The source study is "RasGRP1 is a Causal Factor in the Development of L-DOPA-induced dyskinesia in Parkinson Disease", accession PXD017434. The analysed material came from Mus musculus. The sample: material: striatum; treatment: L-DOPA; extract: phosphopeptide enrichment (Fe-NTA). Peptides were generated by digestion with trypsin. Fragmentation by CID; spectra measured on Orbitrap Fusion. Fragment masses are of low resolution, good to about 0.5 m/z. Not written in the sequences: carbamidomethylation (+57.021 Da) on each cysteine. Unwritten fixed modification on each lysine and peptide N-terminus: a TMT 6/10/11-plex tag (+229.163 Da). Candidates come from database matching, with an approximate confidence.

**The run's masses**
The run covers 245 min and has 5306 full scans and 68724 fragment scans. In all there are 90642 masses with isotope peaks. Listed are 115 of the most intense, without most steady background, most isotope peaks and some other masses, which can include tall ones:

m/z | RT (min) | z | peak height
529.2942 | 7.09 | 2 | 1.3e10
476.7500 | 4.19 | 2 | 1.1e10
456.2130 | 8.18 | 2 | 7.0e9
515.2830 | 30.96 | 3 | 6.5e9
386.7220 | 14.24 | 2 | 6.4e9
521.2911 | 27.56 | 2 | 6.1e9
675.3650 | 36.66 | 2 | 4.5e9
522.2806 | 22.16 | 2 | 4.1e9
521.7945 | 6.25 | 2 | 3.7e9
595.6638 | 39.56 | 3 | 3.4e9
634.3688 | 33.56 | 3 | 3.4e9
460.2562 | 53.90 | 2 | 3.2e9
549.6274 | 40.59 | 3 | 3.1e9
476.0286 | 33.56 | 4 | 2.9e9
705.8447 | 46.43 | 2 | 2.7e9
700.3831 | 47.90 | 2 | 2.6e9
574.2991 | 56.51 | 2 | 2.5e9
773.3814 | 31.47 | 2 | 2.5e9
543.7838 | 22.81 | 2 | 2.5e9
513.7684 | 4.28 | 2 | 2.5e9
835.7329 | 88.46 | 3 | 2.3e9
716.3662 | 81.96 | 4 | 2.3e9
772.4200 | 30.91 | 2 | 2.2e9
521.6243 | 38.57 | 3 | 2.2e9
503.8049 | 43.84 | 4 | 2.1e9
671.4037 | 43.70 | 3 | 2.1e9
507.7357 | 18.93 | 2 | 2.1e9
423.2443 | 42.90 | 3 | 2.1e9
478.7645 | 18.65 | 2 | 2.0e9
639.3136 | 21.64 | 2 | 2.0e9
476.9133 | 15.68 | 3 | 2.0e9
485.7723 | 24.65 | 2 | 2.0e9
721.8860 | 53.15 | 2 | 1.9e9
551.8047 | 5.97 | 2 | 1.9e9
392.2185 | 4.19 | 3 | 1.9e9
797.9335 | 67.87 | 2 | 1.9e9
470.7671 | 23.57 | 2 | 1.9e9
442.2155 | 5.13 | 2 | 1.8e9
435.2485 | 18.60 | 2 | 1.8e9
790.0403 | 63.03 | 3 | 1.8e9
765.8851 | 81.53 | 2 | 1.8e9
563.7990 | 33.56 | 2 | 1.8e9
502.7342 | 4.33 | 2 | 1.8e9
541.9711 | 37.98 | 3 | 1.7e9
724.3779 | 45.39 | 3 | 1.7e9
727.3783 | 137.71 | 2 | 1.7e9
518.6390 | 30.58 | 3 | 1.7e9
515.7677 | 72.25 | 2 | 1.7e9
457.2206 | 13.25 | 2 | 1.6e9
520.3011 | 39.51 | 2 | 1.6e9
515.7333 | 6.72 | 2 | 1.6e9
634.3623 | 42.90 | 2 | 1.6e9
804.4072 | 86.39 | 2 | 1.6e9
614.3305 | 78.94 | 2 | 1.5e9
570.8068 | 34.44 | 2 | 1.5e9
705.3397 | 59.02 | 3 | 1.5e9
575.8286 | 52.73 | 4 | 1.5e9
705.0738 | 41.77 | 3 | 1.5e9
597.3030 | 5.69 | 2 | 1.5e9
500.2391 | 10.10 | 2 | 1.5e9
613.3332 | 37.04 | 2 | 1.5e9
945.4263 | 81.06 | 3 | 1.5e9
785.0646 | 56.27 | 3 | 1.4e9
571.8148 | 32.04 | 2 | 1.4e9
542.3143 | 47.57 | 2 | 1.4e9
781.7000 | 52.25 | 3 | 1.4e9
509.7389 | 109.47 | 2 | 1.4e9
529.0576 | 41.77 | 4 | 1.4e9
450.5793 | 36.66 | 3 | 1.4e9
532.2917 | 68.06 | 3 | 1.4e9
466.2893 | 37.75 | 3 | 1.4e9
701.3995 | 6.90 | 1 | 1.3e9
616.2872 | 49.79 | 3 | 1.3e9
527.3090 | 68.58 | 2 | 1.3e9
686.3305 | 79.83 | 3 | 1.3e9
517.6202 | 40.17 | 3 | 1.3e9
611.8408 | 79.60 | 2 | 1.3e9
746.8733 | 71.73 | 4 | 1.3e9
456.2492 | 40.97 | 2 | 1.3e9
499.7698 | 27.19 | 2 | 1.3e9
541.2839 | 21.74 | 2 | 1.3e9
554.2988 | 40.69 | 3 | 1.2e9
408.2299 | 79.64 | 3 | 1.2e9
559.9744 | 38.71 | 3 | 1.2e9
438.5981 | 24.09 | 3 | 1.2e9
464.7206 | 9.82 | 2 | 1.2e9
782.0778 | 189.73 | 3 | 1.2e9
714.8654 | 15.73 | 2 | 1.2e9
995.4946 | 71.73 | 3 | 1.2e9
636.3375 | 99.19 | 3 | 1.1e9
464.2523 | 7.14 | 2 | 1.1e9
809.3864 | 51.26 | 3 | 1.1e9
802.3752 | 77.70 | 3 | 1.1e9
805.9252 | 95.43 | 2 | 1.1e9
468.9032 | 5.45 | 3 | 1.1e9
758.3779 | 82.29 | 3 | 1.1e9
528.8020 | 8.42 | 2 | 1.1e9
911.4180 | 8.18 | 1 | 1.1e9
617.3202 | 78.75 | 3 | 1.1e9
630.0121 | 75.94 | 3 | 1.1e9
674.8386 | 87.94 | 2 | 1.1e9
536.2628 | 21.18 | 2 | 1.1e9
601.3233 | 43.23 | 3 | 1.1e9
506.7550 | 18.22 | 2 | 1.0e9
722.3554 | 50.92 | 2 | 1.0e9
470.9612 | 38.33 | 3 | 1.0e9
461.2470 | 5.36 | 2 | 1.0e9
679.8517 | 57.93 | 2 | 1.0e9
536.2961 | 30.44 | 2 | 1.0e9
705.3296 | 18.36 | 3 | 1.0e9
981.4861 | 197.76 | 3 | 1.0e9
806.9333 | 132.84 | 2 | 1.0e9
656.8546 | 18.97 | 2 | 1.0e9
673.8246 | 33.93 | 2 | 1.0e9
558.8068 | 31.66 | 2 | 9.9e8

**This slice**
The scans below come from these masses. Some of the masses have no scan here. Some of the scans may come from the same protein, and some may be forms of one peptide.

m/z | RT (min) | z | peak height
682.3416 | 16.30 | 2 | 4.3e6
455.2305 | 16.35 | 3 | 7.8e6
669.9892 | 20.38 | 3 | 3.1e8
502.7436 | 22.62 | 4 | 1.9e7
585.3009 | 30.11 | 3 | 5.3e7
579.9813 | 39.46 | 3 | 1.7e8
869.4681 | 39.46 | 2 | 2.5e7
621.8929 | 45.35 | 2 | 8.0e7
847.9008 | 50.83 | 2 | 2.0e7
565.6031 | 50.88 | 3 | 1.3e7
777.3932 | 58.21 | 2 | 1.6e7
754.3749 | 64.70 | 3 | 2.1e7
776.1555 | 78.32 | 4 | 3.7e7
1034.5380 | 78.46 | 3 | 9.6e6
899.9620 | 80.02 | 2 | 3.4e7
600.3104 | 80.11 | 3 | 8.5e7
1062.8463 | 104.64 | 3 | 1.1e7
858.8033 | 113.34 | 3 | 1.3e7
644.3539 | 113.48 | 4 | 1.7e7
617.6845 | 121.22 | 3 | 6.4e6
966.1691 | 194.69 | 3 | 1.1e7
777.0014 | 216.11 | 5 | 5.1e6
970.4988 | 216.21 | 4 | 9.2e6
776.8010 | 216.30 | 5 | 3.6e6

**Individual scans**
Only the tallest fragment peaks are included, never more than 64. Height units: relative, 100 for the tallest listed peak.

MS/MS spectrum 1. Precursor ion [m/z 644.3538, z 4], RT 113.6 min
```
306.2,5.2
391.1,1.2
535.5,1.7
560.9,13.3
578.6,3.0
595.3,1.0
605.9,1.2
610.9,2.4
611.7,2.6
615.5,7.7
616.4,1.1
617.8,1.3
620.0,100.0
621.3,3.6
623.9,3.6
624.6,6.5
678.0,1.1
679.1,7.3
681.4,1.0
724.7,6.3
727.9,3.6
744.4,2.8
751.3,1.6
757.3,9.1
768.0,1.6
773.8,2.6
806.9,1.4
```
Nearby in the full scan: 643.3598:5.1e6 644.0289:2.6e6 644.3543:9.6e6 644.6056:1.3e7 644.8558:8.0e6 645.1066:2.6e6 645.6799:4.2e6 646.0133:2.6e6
Labelled peaks:
306.2 → y(2) +MR
744.4 → y(6)
727.9 → y(10)²⁺
560.9 → b(6)²⁺
757.3 → b(14)³⁺
679.1 → y(10)-H3PO4²⁺
623.9 → b(8)-H3PO4²⁺
578.6 → b(10)-H3PO4³⁺
724.7 → b(14)-H3PO4³⁺
620.0 → prec-H3PO4⁴⁺
Peptide matches:
1) AAYLKDGS(ph)KEPIVEMR, 90%

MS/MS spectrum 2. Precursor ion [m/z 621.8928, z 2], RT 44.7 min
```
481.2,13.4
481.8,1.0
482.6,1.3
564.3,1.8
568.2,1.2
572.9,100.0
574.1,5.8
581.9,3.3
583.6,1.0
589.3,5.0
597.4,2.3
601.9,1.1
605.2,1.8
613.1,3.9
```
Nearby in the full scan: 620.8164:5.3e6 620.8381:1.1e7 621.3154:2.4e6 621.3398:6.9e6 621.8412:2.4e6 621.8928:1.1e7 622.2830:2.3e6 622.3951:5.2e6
Labelled peaks:
589.3 → y(3) +RGK
597.4 → b(3) +RNP
Peptide matches:
1) RNPGRGK, 35%

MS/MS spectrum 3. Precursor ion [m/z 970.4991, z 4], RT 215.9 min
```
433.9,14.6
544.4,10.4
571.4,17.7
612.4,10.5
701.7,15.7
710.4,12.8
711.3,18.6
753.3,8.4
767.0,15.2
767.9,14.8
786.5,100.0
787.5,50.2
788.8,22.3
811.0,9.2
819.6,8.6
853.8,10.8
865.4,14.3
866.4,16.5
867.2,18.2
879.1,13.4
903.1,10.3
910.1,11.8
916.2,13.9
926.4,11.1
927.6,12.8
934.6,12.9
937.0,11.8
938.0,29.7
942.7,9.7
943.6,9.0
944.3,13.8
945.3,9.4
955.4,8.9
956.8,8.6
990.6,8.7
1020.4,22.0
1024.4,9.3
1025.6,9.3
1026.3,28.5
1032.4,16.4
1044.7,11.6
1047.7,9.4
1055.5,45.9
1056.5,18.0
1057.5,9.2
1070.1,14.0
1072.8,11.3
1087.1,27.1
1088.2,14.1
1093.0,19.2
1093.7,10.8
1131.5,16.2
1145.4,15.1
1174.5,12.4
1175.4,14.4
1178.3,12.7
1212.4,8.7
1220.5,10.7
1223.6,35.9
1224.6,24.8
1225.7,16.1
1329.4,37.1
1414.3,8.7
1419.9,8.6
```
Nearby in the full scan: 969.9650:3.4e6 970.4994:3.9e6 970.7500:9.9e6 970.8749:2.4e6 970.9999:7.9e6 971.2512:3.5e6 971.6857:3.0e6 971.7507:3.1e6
Labelled peaks:
786.5 → y(5)
1020.4 → y(7) +SF
1087.1 → y(17)²⁺
571.4 → b(3) +ILD
1055.5 → b(8)
1223.6 → b(10) +PA
1419.9 → b(12) +PV
787.5 → y(5) iso1
1056.5 → b(8) iso1
1224.6 → b(10) iso1
Peptide matches:
1) ILDPNSGEPAPVLSSPT(ph)PTDLSTFLSFPSPEK, 30%
2) ILDPNSGEPAPVLSS(ph)PTPTDLSTFLSFPSPEK, 20%
3) ILDPNSGEPAPVLSSPTPTDLS(ph)TFLSFPSPEK, 10%
4) ILDPNSGEPAPVLSSPTPTDLST(ph)FLSFPSPEK, 5%

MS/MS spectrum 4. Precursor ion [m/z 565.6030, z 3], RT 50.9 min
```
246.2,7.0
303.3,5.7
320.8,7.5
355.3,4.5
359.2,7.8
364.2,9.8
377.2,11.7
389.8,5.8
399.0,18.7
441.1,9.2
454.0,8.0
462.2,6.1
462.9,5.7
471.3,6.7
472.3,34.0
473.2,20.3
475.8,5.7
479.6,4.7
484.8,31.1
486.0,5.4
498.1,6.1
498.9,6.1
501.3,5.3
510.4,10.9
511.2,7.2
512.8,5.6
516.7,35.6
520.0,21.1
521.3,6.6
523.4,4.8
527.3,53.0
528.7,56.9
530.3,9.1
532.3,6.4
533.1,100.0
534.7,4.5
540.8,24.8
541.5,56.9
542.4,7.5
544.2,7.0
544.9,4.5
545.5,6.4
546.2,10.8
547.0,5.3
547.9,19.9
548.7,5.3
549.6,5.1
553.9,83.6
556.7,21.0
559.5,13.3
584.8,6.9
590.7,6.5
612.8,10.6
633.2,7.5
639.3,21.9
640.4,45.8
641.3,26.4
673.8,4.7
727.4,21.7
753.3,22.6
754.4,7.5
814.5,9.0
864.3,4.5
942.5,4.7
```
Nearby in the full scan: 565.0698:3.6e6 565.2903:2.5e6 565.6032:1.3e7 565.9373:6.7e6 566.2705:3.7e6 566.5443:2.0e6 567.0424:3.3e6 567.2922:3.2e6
Labelled peaks:
246.2 → y(2) +AR
472.3 → y(4) +PE
639.3 → y(5) +S(ph)
753.3 → y(6) +N
377.2 → y(6)²⁺
441.1 → y(7)²⁺ +Q
484.8 → y(8)²⁺ +S
584.8 → y(10)²⁺ +IS
359.2 → b(1) +E
527.3 → b(3) +PA
640.4 → b(4) +I
727.4 → b(5) +S
364.2 → b(5)²⁺
814.5 → b(6) +S
942.5 → b(7) +Q
864.3 → y(7)-NH3
520.0 → b(8)-H2O²⁺ or y(9)-NH3²⁺
528.7 → b(8)²⁺ or y(9)²⁺
533.1 → prec-H3PO4³⁺
754.4 → y(6) iso1
Peptide matches:
1) EPAISSQNS(ph)PEAR, 99%

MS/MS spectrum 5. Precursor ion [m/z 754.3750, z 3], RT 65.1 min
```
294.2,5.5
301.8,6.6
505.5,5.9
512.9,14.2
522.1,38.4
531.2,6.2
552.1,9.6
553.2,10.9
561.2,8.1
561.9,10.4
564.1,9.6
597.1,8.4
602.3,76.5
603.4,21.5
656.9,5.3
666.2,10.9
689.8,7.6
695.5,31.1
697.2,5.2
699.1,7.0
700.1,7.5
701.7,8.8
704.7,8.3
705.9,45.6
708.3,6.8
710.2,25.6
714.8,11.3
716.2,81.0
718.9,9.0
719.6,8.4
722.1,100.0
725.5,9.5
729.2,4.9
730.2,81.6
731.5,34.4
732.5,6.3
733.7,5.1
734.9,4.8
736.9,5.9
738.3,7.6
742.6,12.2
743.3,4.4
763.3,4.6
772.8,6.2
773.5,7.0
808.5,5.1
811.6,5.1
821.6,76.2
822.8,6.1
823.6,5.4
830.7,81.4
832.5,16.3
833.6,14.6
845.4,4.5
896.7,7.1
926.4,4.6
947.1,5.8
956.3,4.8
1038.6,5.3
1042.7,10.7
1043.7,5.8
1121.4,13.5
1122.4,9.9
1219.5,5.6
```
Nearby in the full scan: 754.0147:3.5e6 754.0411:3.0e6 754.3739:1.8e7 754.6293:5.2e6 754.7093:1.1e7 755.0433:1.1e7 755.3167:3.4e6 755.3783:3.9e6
Labelled peaks:
505.5 → y(2) +EK
602.3 → y(3) +P
301.8 → y(3)²⁺
731.5 → y(4) +E
832.5 → y(5) +T
1042.7 → y(7) +PL
522.1 → y(7)²⁺
597.1 → b(3) +HTE
808.5 → b(5) +PN
1038.6 → b(7) +ET
1219.5 → b(8) +T(ph)
830.7 → b(12)²⁺
512.9 → y(7)-H2O²⁺
561.2 → b(8)-H3PO4²⁺
821.6 → b(12)-H2O²⁺
722.1 → prec-H3PO4³⁺
603.4 → y(3) iso1
732.5 → y(4) iso1
1043.7 → y(7) iso1
Peptide matches:
1) HTEPNETT(ph)PLTEPEK, 80%
2) HTEPNET(ph)TPLTEPEK, 15%

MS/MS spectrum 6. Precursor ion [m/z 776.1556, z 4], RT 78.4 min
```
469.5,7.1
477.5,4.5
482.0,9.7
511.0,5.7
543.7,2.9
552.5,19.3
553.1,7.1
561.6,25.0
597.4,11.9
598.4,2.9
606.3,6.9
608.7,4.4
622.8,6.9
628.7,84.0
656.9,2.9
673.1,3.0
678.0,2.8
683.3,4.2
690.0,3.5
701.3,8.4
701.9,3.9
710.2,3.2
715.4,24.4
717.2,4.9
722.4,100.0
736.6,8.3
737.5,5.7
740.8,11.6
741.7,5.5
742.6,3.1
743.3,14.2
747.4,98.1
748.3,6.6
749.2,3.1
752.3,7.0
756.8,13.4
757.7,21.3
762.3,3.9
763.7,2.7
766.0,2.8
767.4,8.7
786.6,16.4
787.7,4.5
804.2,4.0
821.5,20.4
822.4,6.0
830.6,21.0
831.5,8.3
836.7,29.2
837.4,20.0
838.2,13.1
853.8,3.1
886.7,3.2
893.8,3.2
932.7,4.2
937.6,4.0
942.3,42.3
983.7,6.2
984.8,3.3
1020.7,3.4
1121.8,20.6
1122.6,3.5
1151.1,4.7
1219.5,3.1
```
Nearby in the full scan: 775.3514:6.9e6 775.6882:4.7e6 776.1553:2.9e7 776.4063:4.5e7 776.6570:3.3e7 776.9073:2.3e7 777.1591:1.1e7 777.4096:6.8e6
Labelled peaks:
606.3 → y(3) +ETK
786.6 → y(10)²⁺
837.4 → y(11)²⁺ +T
942.3 → y(13)²⁺ +PL
628.7 → y(13)³⁺
597.4 → b(3) +HTE
937.6 → b(6) +PNE
1219.5 → b(8) +TT(ph)
715.4 → b(10)²⁺ +PL
766.0 → b(11)²⁺ +T
830.6 → b(12)²⁺ +E
983.7 → y(14)-H3PO4²⁺
561.6 → b(8)-H3PO4²⁺
756.8 → b(11)-H2O²⁺
821.5 → b(12)-H2O²⁺
767.4 → b(16)³⁺ or b(17)-H3PO4³⁺
598.4 → b(3) iso1
Peptide matches:
1) HTEPNETT(ph)PLTEPEKGPVETK, 75%
2) HTEPNET(ph)TPLTEPEKGPVETK, 20%

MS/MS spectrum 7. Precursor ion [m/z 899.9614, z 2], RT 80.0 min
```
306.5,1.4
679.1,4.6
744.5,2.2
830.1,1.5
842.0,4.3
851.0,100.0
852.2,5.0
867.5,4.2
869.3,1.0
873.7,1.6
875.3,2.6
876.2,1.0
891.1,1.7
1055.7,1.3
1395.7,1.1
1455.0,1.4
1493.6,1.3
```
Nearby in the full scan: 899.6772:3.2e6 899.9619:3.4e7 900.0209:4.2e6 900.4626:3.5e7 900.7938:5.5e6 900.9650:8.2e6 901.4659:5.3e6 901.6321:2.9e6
Labelled peaks:
744.5 → y(6)
1055.7 → b(5)
679.1 → y(10)-H3PO4²⁺
851.0 → prec-H3PO4²⁺
Peptide matches:
1) DGS(ph)KEPIVEMR, 90%

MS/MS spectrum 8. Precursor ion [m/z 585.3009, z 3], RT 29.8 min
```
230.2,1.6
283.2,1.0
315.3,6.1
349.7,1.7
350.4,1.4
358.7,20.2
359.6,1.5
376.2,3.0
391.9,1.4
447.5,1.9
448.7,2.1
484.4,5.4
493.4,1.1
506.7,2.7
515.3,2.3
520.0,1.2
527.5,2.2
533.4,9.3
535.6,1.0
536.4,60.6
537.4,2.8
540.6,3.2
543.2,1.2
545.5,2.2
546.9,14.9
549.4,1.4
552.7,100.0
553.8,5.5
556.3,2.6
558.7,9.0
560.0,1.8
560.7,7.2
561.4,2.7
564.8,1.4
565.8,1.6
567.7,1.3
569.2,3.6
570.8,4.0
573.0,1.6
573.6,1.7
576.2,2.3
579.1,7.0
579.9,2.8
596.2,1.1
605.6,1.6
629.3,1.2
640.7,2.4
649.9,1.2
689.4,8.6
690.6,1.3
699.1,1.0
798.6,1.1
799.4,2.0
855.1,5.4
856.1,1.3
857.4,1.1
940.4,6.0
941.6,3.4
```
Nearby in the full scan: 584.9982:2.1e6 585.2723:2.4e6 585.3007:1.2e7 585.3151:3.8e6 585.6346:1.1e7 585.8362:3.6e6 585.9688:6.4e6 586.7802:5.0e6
Labelled peaks:
376.2 → y(1) +K
358.7 → y(4)²⁺ +PSR
533.4 → y(7)²⁺ +PAT(ph)
689.4 → b(5)
940.4 → b(8)-H3PO4
552.7 → prec-H3PO4³⁺
690.6 → b(5) iso1
941.6 → b(8)-H3PO4 iso1
Peptide matches:
1) GSGEEPAT(ph)PSRK, 80%
2) GSGEEPATPS(ph)RK, 20%

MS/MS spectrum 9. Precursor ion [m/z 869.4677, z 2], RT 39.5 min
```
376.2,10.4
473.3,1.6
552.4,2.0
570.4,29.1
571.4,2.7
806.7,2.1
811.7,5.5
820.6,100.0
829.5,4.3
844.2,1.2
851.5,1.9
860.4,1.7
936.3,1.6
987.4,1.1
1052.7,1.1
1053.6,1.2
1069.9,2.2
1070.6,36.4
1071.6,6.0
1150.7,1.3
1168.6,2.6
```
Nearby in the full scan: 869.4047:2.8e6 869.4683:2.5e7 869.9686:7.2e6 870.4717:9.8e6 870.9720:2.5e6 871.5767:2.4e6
Labelled peaks:
376.2 → y(1) +K
473.3 → y(2) +P
570.4 → y(3) +P
1168.6 → b(8)
552.4 → y(3)-H2O
1070.6 → b(8)-H3PO4
820.6 → prec-H3PO4²⁺
571.4 → y(3) iso1
1071.6 → b(8)-H3PO4 iso1
Peptide matches:
1) AVNSTRET(ph)PPK, 85%

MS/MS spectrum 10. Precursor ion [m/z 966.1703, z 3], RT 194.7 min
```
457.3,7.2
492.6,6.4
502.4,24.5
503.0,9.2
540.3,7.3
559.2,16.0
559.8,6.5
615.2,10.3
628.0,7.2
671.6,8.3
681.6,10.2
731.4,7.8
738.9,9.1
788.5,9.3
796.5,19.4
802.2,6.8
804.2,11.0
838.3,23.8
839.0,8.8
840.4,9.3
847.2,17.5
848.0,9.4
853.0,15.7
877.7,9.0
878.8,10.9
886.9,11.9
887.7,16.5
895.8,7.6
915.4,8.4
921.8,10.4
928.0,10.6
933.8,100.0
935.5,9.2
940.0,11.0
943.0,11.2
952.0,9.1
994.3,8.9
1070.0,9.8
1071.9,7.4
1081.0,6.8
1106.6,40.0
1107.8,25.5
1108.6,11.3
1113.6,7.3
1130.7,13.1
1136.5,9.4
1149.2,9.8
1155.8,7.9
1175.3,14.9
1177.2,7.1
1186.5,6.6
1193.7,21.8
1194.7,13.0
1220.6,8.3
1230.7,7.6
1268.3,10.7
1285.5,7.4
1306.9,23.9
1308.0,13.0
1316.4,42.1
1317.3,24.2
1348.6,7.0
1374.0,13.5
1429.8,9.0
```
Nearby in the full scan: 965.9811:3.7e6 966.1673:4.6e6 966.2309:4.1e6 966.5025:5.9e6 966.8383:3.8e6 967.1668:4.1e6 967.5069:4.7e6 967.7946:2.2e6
Labelled peaks: no ion series assigned
Peptide matches: not identified

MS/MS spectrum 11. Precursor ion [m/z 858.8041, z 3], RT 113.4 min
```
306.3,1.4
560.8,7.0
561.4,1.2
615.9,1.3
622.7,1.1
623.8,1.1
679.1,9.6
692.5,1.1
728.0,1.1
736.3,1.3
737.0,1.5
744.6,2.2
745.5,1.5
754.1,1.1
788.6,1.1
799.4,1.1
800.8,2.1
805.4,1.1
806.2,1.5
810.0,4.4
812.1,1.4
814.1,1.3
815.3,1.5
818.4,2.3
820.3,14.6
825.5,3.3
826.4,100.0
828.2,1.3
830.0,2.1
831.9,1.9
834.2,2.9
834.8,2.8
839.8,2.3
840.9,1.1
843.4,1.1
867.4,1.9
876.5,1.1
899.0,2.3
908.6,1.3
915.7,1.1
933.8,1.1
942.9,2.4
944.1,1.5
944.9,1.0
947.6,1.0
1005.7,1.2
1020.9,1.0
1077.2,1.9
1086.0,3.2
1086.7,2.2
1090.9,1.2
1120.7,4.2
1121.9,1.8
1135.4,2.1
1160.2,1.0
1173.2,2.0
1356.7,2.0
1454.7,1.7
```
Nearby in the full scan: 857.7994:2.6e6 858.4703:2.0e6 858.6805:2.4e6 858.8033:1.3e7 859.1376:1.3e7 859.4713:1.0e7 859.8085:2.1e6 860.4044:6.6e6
Labelled peaks:
744.6 → y(6)
1120.7 → b(6)
560.8 → b(6)²⁺
1135.4 → b(14)²⁺
800.8 → b(15)³⁺ +M
679.1 → y(10)-H3PO4²⁺
1086.0 → b(14)-H3PO4²⁺
826.4 → prec-H3PO4³⁺
1121.9 → b(6) iso1
Peptide matches:
1) AAYLKDGS(ph)KEPIVEMR, 90%

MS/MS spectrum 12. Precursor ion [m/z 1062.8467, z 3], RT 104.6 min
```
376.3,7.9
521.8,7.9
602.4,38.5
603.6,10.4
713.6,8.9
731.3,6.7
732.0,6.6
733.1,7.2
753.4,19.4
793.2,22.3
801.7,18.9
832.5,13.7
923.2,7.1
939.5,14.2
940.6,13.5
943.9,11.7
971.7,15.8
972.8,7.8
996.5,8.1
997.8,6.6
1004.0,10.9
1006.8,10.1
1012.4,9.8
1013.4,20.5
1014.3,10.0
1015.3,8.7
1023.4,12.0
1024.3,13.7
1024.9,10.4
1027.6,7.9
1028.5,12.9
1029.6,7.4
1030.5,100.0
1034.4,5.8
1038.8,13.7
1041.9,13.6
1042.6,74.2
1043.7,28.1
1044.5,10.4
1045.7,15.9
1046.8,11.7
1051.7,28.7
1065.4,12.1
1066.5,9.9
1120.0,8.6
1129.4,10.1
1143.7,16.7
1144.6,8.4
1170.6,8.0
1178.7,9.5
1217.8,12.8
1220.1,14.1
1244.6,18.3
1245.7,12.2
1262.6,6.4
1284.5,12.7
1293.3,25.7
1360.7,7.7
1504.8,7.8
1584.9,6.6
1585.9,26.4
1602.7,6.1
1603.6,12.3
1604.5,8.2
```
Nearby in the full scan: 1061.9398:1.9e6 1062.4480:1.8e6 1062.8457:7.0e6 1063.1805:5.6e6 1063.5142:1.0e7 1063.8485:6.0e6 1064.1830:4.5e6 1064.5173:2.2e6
Labelled peaks:
376.3 → y(1) +K
602.4 → y(3) +PE
731.3 → y(4) +E
832.5 → y(5) +T
1042.6 → y(7) +PL
521.8 → y(7)²⁺
1143.7 → y(8) +T
1244.6 → y(9) +T
1584.9 → y(12) +PNE
793.2 → y(12)²⁺
939.5 → b(6)
996.5 → b(7) +G
1602.7 → b(12)
1293.3 → b(21)²⁺
1504.8 → b(12)-H3PO4
923.2 → b(15)-H3PO4²⁺
1024.3 → b(17)-H3PO4²⁺
801.7 → b(13)-H3PO4²⁺ or b(12)²⁺
1030.5 → prec-H3PO4³⁺
603.6 → y(3) iso1
1043.7 → y(7) iso1
1144.6 → y(8) iso1
1245.7 → y(9) iso1
Peptide matches:
1) ITNHEDGS(ph)PVNEPNETTPLTEPEK, 90%

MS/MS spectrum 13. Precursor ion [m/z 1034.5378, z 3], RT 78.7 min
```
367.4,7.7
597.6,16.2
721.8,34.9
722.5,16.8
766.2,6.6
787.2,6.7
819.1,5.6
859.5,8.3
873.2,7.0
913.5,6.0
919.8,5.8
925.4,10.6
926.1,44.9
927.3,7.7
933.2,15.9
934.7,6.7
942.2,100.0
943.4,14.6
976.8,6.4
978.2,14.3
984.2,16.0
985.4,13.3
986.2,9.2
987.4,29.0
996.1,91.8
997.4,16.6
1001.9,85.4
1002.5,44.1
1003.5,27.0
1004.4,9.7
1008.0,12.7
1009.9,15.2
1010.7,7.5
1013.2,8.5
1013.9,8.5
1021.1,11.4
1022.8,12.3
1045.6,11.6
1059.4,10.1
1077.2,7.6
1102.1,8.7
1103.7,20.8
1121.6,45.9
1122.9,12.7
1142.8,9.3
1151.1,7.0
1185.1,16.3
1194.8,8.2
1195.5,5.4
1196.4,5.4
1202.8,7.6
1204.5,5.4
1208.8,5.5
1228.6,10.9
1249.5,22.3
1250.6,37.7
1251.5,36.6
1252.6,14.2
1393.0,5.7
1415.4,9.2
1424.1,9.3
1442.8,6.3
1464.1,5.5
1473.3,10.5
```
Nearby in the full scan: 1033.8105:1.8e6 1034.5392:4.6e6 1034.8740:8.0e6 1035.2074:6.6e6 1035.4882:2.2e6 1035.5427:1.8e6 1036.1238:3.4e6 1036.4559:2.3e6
Labelled peaks:
859.5 → y(6)
1442.8 → y(9) +PEK
721.8 → y(9)²⁺
942.2 → y(13)²⁺
367.4 → b(1) +H
766.2 → b(11)²⁺
933.2 → y(13)-H2O²⁺
1121.6 → b(8)-H3PO4
934.7 → b(14)-H2O²⁺
1001.9 → prec-H3PO4³⁺
Peptide matches:
1) HTEPNETT(ph)PLTEPEKGPVETK, 70%
2) HTEPNET(ph)TPLTEPEKGPVETK, 10%
3) HT(ph)EPNETTPLTEPEKGPVETK, 5%

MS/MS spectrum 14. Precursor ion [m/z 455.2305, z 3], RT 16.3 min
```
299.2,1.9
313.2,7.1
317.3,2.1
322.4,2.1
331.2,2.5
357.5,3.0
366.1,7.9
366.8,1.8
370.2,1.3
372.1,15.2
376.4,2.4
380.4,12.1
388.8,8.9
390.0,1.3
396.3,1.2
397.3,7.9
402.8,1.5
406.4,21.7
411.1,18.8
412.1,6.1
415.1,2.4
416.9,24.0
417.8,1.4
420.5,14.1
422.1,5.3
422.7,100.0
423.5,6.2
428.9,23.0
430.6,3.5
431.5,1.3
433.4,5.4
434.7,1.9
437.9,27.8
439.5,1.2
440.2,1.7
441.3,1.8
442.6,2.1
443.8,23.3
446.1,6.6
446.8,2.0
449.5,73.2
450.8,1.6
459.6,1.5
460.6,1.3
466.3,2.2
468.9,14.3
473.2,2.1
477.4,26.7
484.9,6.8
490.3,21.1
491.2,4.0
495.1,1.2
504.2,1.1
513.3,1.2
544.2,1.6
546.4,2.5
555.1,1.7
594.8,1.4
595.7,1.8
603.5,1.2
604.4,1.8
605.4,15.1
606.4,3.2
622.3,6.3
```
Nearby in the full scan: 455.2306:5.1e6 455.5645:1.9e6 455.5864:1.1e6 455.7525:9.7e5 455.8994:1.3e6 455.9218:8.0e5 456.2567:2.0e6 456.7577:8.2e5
Labelled peaks:
376.4 → y(1) +K
433.4 → y(2) +G
490.3 → y(3) +G
605.4 → y(4) +D
372.1 → y(5)²⁺ +H
477.4 → y(7)²⁺ +PN
411.1 → b(1) +T(ph)
622.3 → b(3) +PN
380.4 → b(4)²⁺ +H
437.9 → b(5)²⁺ +D
331.2 → b(4)-H3PO4²⁺
388.8 → b(5)-H3PO4²⁺
428.9 → y(6)²⁺ or b(5)-H2O²⁺
422.7 → prec-H3PO4³⁺
449.5 → prec-H2O³⁺
412.1 → b(1) iso1
491.2 → y(3) iso1
606.4 → y(4) iso1
Peptide matches:
1) T(ph)PNHDGGK, 99%

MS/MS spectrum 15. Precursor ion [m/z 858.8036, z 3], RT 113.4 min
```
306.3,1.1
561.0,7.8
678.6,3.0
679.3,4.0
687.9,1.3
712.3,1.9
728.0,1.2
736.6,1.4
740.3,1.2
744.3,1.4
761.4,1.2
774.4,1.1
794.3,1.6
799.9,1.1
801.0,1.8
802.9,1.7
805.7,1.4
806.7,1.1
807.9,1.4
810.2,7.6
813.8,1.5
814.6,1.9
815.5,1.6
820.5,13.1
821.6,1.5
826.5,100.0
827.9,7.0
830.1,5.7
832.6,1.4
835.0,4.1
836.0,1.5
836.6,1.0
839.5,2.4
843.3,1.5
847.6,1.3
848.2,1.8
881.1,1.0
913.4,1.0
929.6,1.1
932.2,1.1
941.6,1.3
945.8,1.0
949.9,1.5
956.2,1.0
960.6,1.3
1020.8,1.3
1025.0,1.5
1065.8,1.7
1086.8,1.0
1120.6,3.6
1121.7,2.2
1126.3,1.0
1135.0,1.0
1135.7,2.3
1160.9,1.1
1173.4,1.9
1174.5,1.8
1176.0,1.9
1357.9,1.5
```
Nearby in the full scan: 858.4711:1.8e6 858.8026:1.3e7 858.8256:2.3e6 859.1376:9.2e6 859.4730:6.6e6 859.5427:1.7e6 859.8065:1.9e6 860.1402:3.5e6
Labelled peaks:
1120.6 → b(6)
561.0 → b(6)²⁺
679.3 → y(10)-H3PO4²⁺
826.5 → prec-H3PO4³⁺
1121.7 → b(6) iso1
Peptide matches:
1) AAYLKDGS(ph)KEPIVEMR, 85%

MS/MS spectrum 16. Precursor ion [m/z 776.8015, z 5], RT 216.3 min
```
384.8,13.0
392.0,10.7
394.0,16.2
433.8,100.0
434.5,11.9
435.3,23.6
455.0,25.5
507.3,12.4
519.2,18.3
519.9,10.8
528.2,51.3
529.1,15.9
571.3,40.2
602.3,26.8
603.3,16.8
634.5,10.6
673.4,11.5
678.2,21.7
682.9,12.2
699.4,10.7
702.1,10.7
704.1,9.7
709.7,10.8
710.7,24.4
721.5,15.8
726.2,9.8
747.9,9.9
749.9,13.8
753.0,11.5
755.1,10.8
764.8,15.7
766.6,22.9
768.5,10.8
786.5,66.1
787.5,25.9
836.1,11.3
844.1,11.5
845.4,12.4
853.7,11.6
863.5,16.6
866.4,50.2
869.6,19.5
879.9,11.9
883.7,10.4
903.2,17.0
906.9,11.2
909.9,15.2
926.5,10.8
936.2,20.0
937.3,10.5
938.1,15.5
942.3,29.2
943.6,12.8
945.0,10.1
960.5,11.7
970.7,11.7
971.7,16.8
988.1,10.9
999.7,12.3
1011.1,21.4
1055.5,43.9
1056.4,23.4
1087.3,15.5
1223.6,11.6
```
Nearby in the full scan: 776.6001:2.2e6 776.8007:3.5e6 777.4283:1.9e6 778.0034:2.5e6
Labelled peaks:
602.3 → y(3) +PEK
866.4 → y(5) +PS(ph)
433.8 → y(5)²⁺
507.3 → y(6)²⁺ +F
988.1 → y(15)²⁺
1087.3 → y(17)²⁺ +PT
571.3 → b(3) +ILD
926.5 → b(7)
1055.5 → b(8) +E
528.2 → b(8)²⁺
1223.6 → b(10) +PA
768.5 → y(5)-H3PO4
1056.4 → b(8) iso1
Peptide matches:
1) ILDPNSGEPAPVLSSPTPTDLSTFLSFPS(ph)PEK with an M+1 precursor, 80%

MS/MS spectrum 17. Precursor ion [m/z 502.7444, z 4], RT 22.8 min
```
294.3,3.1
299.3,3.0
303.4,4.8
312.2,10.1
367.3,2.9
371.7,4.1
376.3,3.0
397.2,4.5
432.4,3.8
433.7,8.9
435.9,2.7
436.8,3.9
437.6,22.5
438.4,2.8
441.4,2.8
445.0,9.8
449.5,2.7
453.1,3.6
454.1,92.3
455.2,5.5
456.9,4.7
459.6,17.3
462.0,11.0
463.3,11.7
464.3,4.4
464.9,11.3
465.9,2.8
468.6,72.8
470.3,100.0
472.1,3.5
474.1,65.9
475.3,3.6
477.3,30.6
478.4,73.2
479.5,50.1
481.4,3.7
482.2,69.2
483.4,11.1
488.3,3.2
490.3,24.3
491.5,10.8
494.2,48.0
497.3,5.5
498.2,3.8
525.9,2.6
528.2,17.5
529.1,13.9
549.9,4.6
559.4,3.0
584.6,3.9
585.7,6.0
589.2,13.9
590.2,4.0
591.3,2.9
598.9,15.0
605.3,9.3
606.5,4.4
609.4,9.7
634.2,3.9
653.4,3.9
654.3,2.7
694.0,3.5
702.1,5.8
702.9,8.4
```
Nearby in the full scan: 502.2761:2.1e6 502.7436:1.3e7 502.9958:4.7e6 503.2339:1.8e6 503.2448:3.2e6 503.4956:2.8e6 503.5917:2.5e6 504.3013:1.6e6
Relative to scan 14, the neutral mass is about 644.28 Da heavier. The peaks in common include scan 14's y(1), y(3), y(4) and y(7)²⁺.
Labelled peaks:
376.3 → y(1) +K
490.3 → y(3) +GG
605.3 → y(4) +D
477.3 → y(7)²⁺ +PNH
474.1 → y(10)³⁺ +ERT(ph)
589.2 → b(3) +TEE
653.4 → b(9)-H3PO4²⁺
528.2 → b(6)²⁺ or b(7)-H3PO4²⁺
478.4 → prec-H3PO4⁴⁺
590.2 → b(3) iso1
606.5 → y(4) iso1
Peptide matches:
1) TEEERT(ph)PNHDGGK, 95%

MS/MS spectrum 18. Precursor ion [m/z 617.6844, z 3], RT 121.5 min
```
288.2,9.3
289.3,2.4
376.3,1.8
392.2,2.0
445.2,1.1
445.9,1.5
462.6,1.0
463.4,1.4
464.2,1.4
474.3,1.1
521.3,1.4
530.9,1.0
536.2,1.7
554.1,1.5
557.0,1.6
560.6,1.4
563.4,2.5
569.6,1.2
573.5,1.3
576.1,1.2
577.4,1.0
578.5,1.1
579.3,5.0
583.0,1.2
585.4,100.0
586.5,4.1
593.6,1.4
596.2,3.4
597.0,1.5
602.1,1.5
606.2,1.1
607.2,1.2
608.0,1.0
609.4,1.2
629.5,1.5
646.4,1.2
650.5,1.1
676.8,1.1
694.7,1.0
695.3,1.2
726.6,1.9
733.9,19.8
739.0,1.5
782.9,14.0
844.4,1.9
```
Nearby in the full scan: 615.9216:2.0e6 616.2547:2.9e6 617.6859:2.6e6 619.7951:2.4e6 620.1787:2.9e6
Labelled peaks: no ion series assigned
Peptide matches: unidentified

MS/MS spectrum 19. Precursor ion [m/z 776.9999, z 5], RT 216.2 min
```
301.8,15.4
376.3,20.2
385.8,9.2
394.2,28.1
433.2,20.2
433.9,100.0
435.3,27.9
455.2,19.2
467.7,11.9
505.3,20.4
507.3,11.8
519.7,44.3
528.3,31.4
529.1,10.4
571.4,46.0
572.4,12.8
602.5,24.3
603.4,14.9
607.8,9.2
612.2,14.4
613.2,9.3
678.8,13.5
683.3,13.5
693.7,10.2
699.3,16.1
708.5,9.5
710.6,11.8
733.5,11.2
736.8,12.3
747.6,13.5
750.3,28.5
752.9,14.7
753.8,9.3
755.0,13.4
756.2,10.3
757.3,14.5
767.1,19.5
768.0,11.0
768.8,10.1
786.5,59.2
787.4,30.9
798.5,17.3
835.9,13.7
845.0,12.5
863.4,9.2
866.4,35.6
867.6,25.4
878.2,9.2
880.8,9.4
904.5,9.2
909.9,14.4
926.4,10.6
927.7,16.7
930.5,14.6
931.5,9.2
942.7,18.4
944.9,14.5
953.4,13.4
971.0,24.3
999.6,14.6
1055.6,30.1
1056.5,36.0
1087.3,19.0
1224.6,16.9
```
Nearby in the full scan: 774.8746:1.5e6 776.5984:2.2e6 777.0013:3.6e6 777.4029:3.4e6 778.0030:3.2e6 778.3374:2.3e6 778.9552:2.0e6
Labelled peaks:
376.3 → y(1) +K
505.3 → y(2) +E
602.5 → y(3) +P
301.8 → y(3)²⁺
866.4 → y(5) +PS(ph)
433.9 → y(5)²⁺
507.3 → y(6)²⁺ +F
1087.3 → y(17)²⁺
571.4 → b(3) +ILD
1055.6 → b(8)
528.3 → b(8)²⁺
757.3 → prec-H3PO4⁵⁺
572.4 → b(3) iso1
Peptide matches:
1) ILDPNSGEPAPVLSSPTPTDLSTFLSFPS(ph)PEK with an M+2 precursor, 65%
2) ILDPNSGEPAPVLSS(ph)PTPTDLSTFLSFPSPEK with an M+2 precursor, 10%

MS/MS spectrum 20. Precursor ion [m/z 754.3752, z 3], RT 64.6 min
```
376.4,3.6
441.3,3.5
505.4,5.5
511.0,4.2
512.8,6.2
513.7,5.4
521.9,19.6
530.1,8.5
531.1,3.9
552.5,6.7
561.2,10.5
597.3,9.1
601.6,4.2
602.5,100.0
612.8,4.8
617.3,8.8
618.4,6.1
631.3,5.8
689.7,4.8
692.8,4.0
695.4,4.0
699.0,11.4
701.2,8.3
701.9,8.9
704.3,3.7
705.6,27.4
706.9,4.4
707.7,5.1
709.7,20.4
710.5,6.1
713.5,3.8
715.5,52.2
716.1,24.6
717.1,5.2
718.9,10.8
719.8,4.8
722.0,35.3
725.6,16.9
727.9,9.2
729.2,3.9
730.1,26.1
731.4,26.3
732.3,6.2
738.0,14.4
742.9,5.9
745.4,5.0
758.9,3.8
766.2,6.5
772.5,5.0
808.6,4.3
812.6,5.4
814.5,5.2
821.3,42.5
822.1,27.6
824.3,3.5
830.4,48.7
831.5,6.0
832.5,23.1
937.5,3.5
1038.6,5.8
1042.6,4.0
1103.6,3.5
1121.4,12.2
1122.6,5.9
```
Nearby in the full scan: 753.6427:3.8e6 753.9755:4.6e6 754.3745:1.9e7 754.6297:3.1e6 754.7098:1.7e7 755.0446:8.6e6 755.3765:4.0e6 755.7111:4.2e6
Labelled peaks:
376.4 → y(1) +K
505.4 → y(2) +E
602.5 → y(3) +P
731.4 → y(4) +E
832.5 → y(5) +T
1042.6 → y(7) +PL
521.9 → y(7)²⁺
597.3 → b(3) +HTE
808.6 → b(5) +PN
937.5 → b(6) +E
1038.6 → b(7) +T
715.5 → b(10)²⁺ +T(ph)PL
830.4 → b(12)²⁺ +TE
713.5 → y(4)-H2O
814.5 → y(5)-H2O
1121.4 → b(8)-H3PO4
561.2 → b(8)-H3PO4²⁺
821.3 → b(12)-H2O²⁺
722.0 → prec-H3PO4³⁺
732.3 → y(4) iso1
1122.6 → b(8)-H3PO4 iso1
Peptide matches:
1) HTEPNETT(ph)PLTEPEK, 75%
2) HTEPNET(ph)TPLTEPEK, 20%

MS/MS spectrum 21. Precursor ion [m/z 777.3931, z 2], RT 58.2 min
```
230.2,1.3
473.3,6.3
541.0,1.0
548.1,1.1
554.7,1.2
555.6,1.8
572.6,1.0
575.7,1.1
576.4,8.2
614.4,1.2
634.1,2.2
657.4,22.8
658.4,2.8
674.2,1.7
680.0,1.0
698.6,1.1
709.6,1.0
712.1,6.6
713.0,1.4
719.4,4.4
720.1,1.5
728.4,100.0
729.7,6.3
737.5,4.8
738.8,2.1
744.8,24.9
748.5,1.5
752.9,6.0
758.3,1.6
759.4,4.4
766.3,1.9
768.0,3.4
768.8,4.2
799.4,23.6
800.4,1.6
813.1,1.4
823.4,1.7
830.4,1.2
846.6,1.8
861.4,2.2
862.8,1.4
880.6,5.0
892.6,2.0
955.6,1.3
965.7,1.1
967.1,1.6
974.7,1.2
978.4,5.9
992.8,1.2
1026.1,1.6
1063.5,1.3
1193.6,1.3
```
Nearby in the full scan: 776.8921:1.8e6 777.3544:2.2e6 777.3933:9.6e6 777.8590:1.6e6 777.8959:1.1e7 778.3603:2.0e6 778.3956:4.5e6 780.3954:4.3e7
Labelled peaks:
473.3 → y(2) +PK
657.4 → y(4) +PS
978.4 → y(7) +PGS(ph)
576.4 → b(3) +MSQ
880.6 → y(7)-H3PO4
799.4 → b(6)-H3PO4
728.4 → prec-H3PO4²⁺
658.4 → y(4) iso1
800.4 → b(6)-H3PO4 iso1
Peptide matches:
1) MSQPGS(ph)PSPK, 45%
2) MSQPGSPS(ph)PK, 40%

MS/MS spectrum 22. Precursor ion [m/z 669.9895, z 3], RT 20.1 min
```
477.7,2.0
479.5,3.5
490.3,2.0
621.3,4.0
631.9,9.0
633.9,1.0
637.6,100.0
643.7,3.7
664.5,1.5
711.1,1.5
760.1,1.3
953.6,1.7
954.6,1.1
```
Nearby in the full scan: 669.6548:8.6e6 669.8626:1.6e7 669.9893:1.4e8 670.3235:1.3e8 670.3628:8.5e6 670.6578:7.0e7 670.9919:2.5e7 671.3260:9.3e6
Labelled peaks:
953.6 → y(7)
479.5 → b(6)-H3PO4²⁺
637.6 → prec-H3PO4³⁺
954.6 → y(7) iso1
Peptide matches:
1) TEEERT(ph)PNHDGGK, 65%
2) T(ph)EEERTPNHDGGK, 25%

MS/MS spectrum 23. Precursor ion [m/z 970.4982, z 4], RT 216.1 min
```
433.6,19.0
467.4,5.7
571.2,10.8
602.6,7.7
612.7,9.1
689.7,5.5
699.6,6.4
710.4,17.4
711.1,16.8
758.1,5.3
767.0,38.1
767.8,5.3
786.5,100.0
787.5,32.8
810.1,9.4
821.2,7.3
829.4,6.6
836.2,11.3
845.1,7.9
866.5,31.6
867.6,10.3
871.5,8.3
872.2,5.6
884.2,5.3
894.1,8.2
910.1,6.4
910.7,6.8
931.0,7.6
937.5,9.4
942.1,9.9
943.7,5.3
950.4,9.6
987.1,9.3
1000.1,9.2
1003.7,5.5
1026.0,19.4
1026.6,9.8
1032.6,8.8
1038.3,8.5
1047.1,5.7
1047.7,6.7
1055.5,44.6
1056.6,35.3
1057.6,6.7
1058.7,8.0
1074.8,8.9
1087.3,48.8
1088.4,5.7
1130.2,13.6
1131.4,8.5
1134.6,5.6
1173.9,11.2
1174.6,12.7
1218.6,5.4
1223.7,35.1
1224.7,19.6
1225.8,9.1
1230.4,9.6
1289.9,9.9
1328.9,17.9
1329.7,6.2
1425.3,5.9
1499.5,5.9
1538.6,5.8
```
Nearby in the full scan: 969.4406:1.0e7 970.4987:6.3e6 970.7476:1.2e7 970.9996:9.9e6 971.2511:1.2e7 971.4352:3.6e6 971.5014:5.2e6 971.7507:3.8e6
Labelled peaks:
602.6 → y(3) +PEK
786.5 → y(5) +PS
467.4 → y(6)²⁺ +F
1047.1 → y(17)²⁺
1173.9 → y(19)²⁺ +SS(ph)
1230.4 → y(20)²⁺ +L
1328.9 → y(22)²⁺ +PV
571.2 → b(3) +ILD
1055.5 → b(8)
1223.7 → b(10) +PA
710.4 → b(12)²⁺ +PV
767.0 → b(13)²⁺ +L
1134.6 → b(9)-H2O
1032.6 → b(18)-H2O²⁺
787.5 → y(5) iso1
1056.6 → b(8) iso1
1224.7 → b(10) iso1
Peptide matches:
1) ILDPNSGEPAPVLSS(ph)PTPTDLSTFLSFPSPEK, 50%
2) ILDPNSGEPAPVLSSPTPTDLSTFLSFPS(ph)PEK, 10%
3) ILDPNSGEPAPVLSSPT(ph)PTDLSTFLSFPSPEK, 10%
4) ILDPNSGEPAPVLS(ph)SPTPTDLSTFLSFPSPEK, 5%

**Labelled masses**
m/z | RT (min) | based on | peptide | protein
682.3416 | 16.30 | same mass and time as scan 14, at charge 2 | T(ph)PNHDGGK | Ncam1
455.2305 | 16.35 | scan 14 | T(ph)PNHDGGK | Ncam1
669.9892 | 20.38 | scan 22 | TEEERT(ph)PNHDGGK (site uncertain) | Ncam1
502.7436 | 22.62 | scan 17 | TEEERT(ph)PNHDGGK | Ncam1
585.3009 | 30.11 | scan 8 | GSGEEPAT(ph)PSRK (site uncertain) | Rangap1
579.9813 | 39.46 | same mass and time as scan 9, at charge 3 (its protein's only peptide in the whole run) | AVNSTRET(ph)PPK | Hp1bp3 (rests on one peptide)
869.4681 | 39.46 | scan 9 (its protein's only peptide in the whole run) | AVNSTRET(ph)PPK | Hp1bp3 (rests on one peptide)
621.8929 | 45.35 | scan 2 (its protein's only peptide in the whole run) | RNPGRGK (only a guess) | Uncharacterized protein (Q8CE35), if the peptide is right (rests on one peptide)
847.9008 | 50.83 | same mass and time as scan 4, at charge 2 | EPAISSQNS(ph)PEAR | Tcea1
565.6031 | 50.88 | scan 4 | EPAISSQNS(ph)PEAR | Tcea1
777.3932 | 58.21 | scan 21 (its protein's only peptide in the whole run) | MSQPGS(ph)PSPK (site uncertain) | Chd4 (rests on one peptide)
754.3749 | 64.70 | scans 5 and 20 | HTEPNETT(ph)PLTEPEK (site uncertain) | a variant or close relative of Ncam1
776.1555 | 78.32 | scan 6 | HTEPNETT(ph)PLTEPEKGPVETK (site uncertain) | a variant or close relative of Ncam1
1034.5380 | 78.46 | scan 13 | HTEPNETT(ph)PLTEPEKGPVETK (site uncertain) | a variant or close relative of Ncam1
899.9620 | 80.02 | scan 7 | DGS(ph)KEPIVEMR | Ncam2
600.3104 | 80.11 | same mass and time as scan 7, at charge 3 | DGS(ph)KEPIVEMR | Ncam2
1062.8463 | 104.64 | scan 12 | ITNHEDGS(ph)PVNEPNETTPLTEPEK | Ncam2
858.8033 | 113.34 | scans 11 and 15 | AAYLKDGS(ph)KEPIVEMR | Ncam2
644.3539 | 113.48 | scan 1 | AAYLKDGS(ph)KEPIVEMR | Ncam2
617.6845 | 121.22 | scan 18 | no label | -
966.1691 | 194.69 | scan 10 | no label | -
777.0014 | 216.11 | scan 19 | ILDPNSGEPAPVLSSPTPTDLSTFLSFPS(ph)PEK with an M+2 precursor (uncertain) | Rangap1, if the peptide is right
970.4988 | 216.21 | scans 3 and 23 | ILDPNSGEPAPVLSS(ph)PTPTDLSTFLSFPSPEK (only a guess) | Rangap1, if the peptide is right
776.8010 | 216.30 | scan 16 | ILDPNSGEPAPVLSSPTPTDLSTFLSFPS(ph)PEK with an M+1 precursor (uncertain) | Rangap1, if the peptide is right

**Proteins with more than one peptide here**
- Scans 1, 7, 11, 12 and 15: 3 peptides of Neural cell adhesion molecule 2 (Ncam2, O35136). These scans cover residues 758-773 and 779-802 of its 837 residues.
- Scans 5, 6, 13, 14, 17, 20 and 22: 4 peptides of Neural cell adhesion molecule 1 (Ncam1, P13595) or of its close relatives.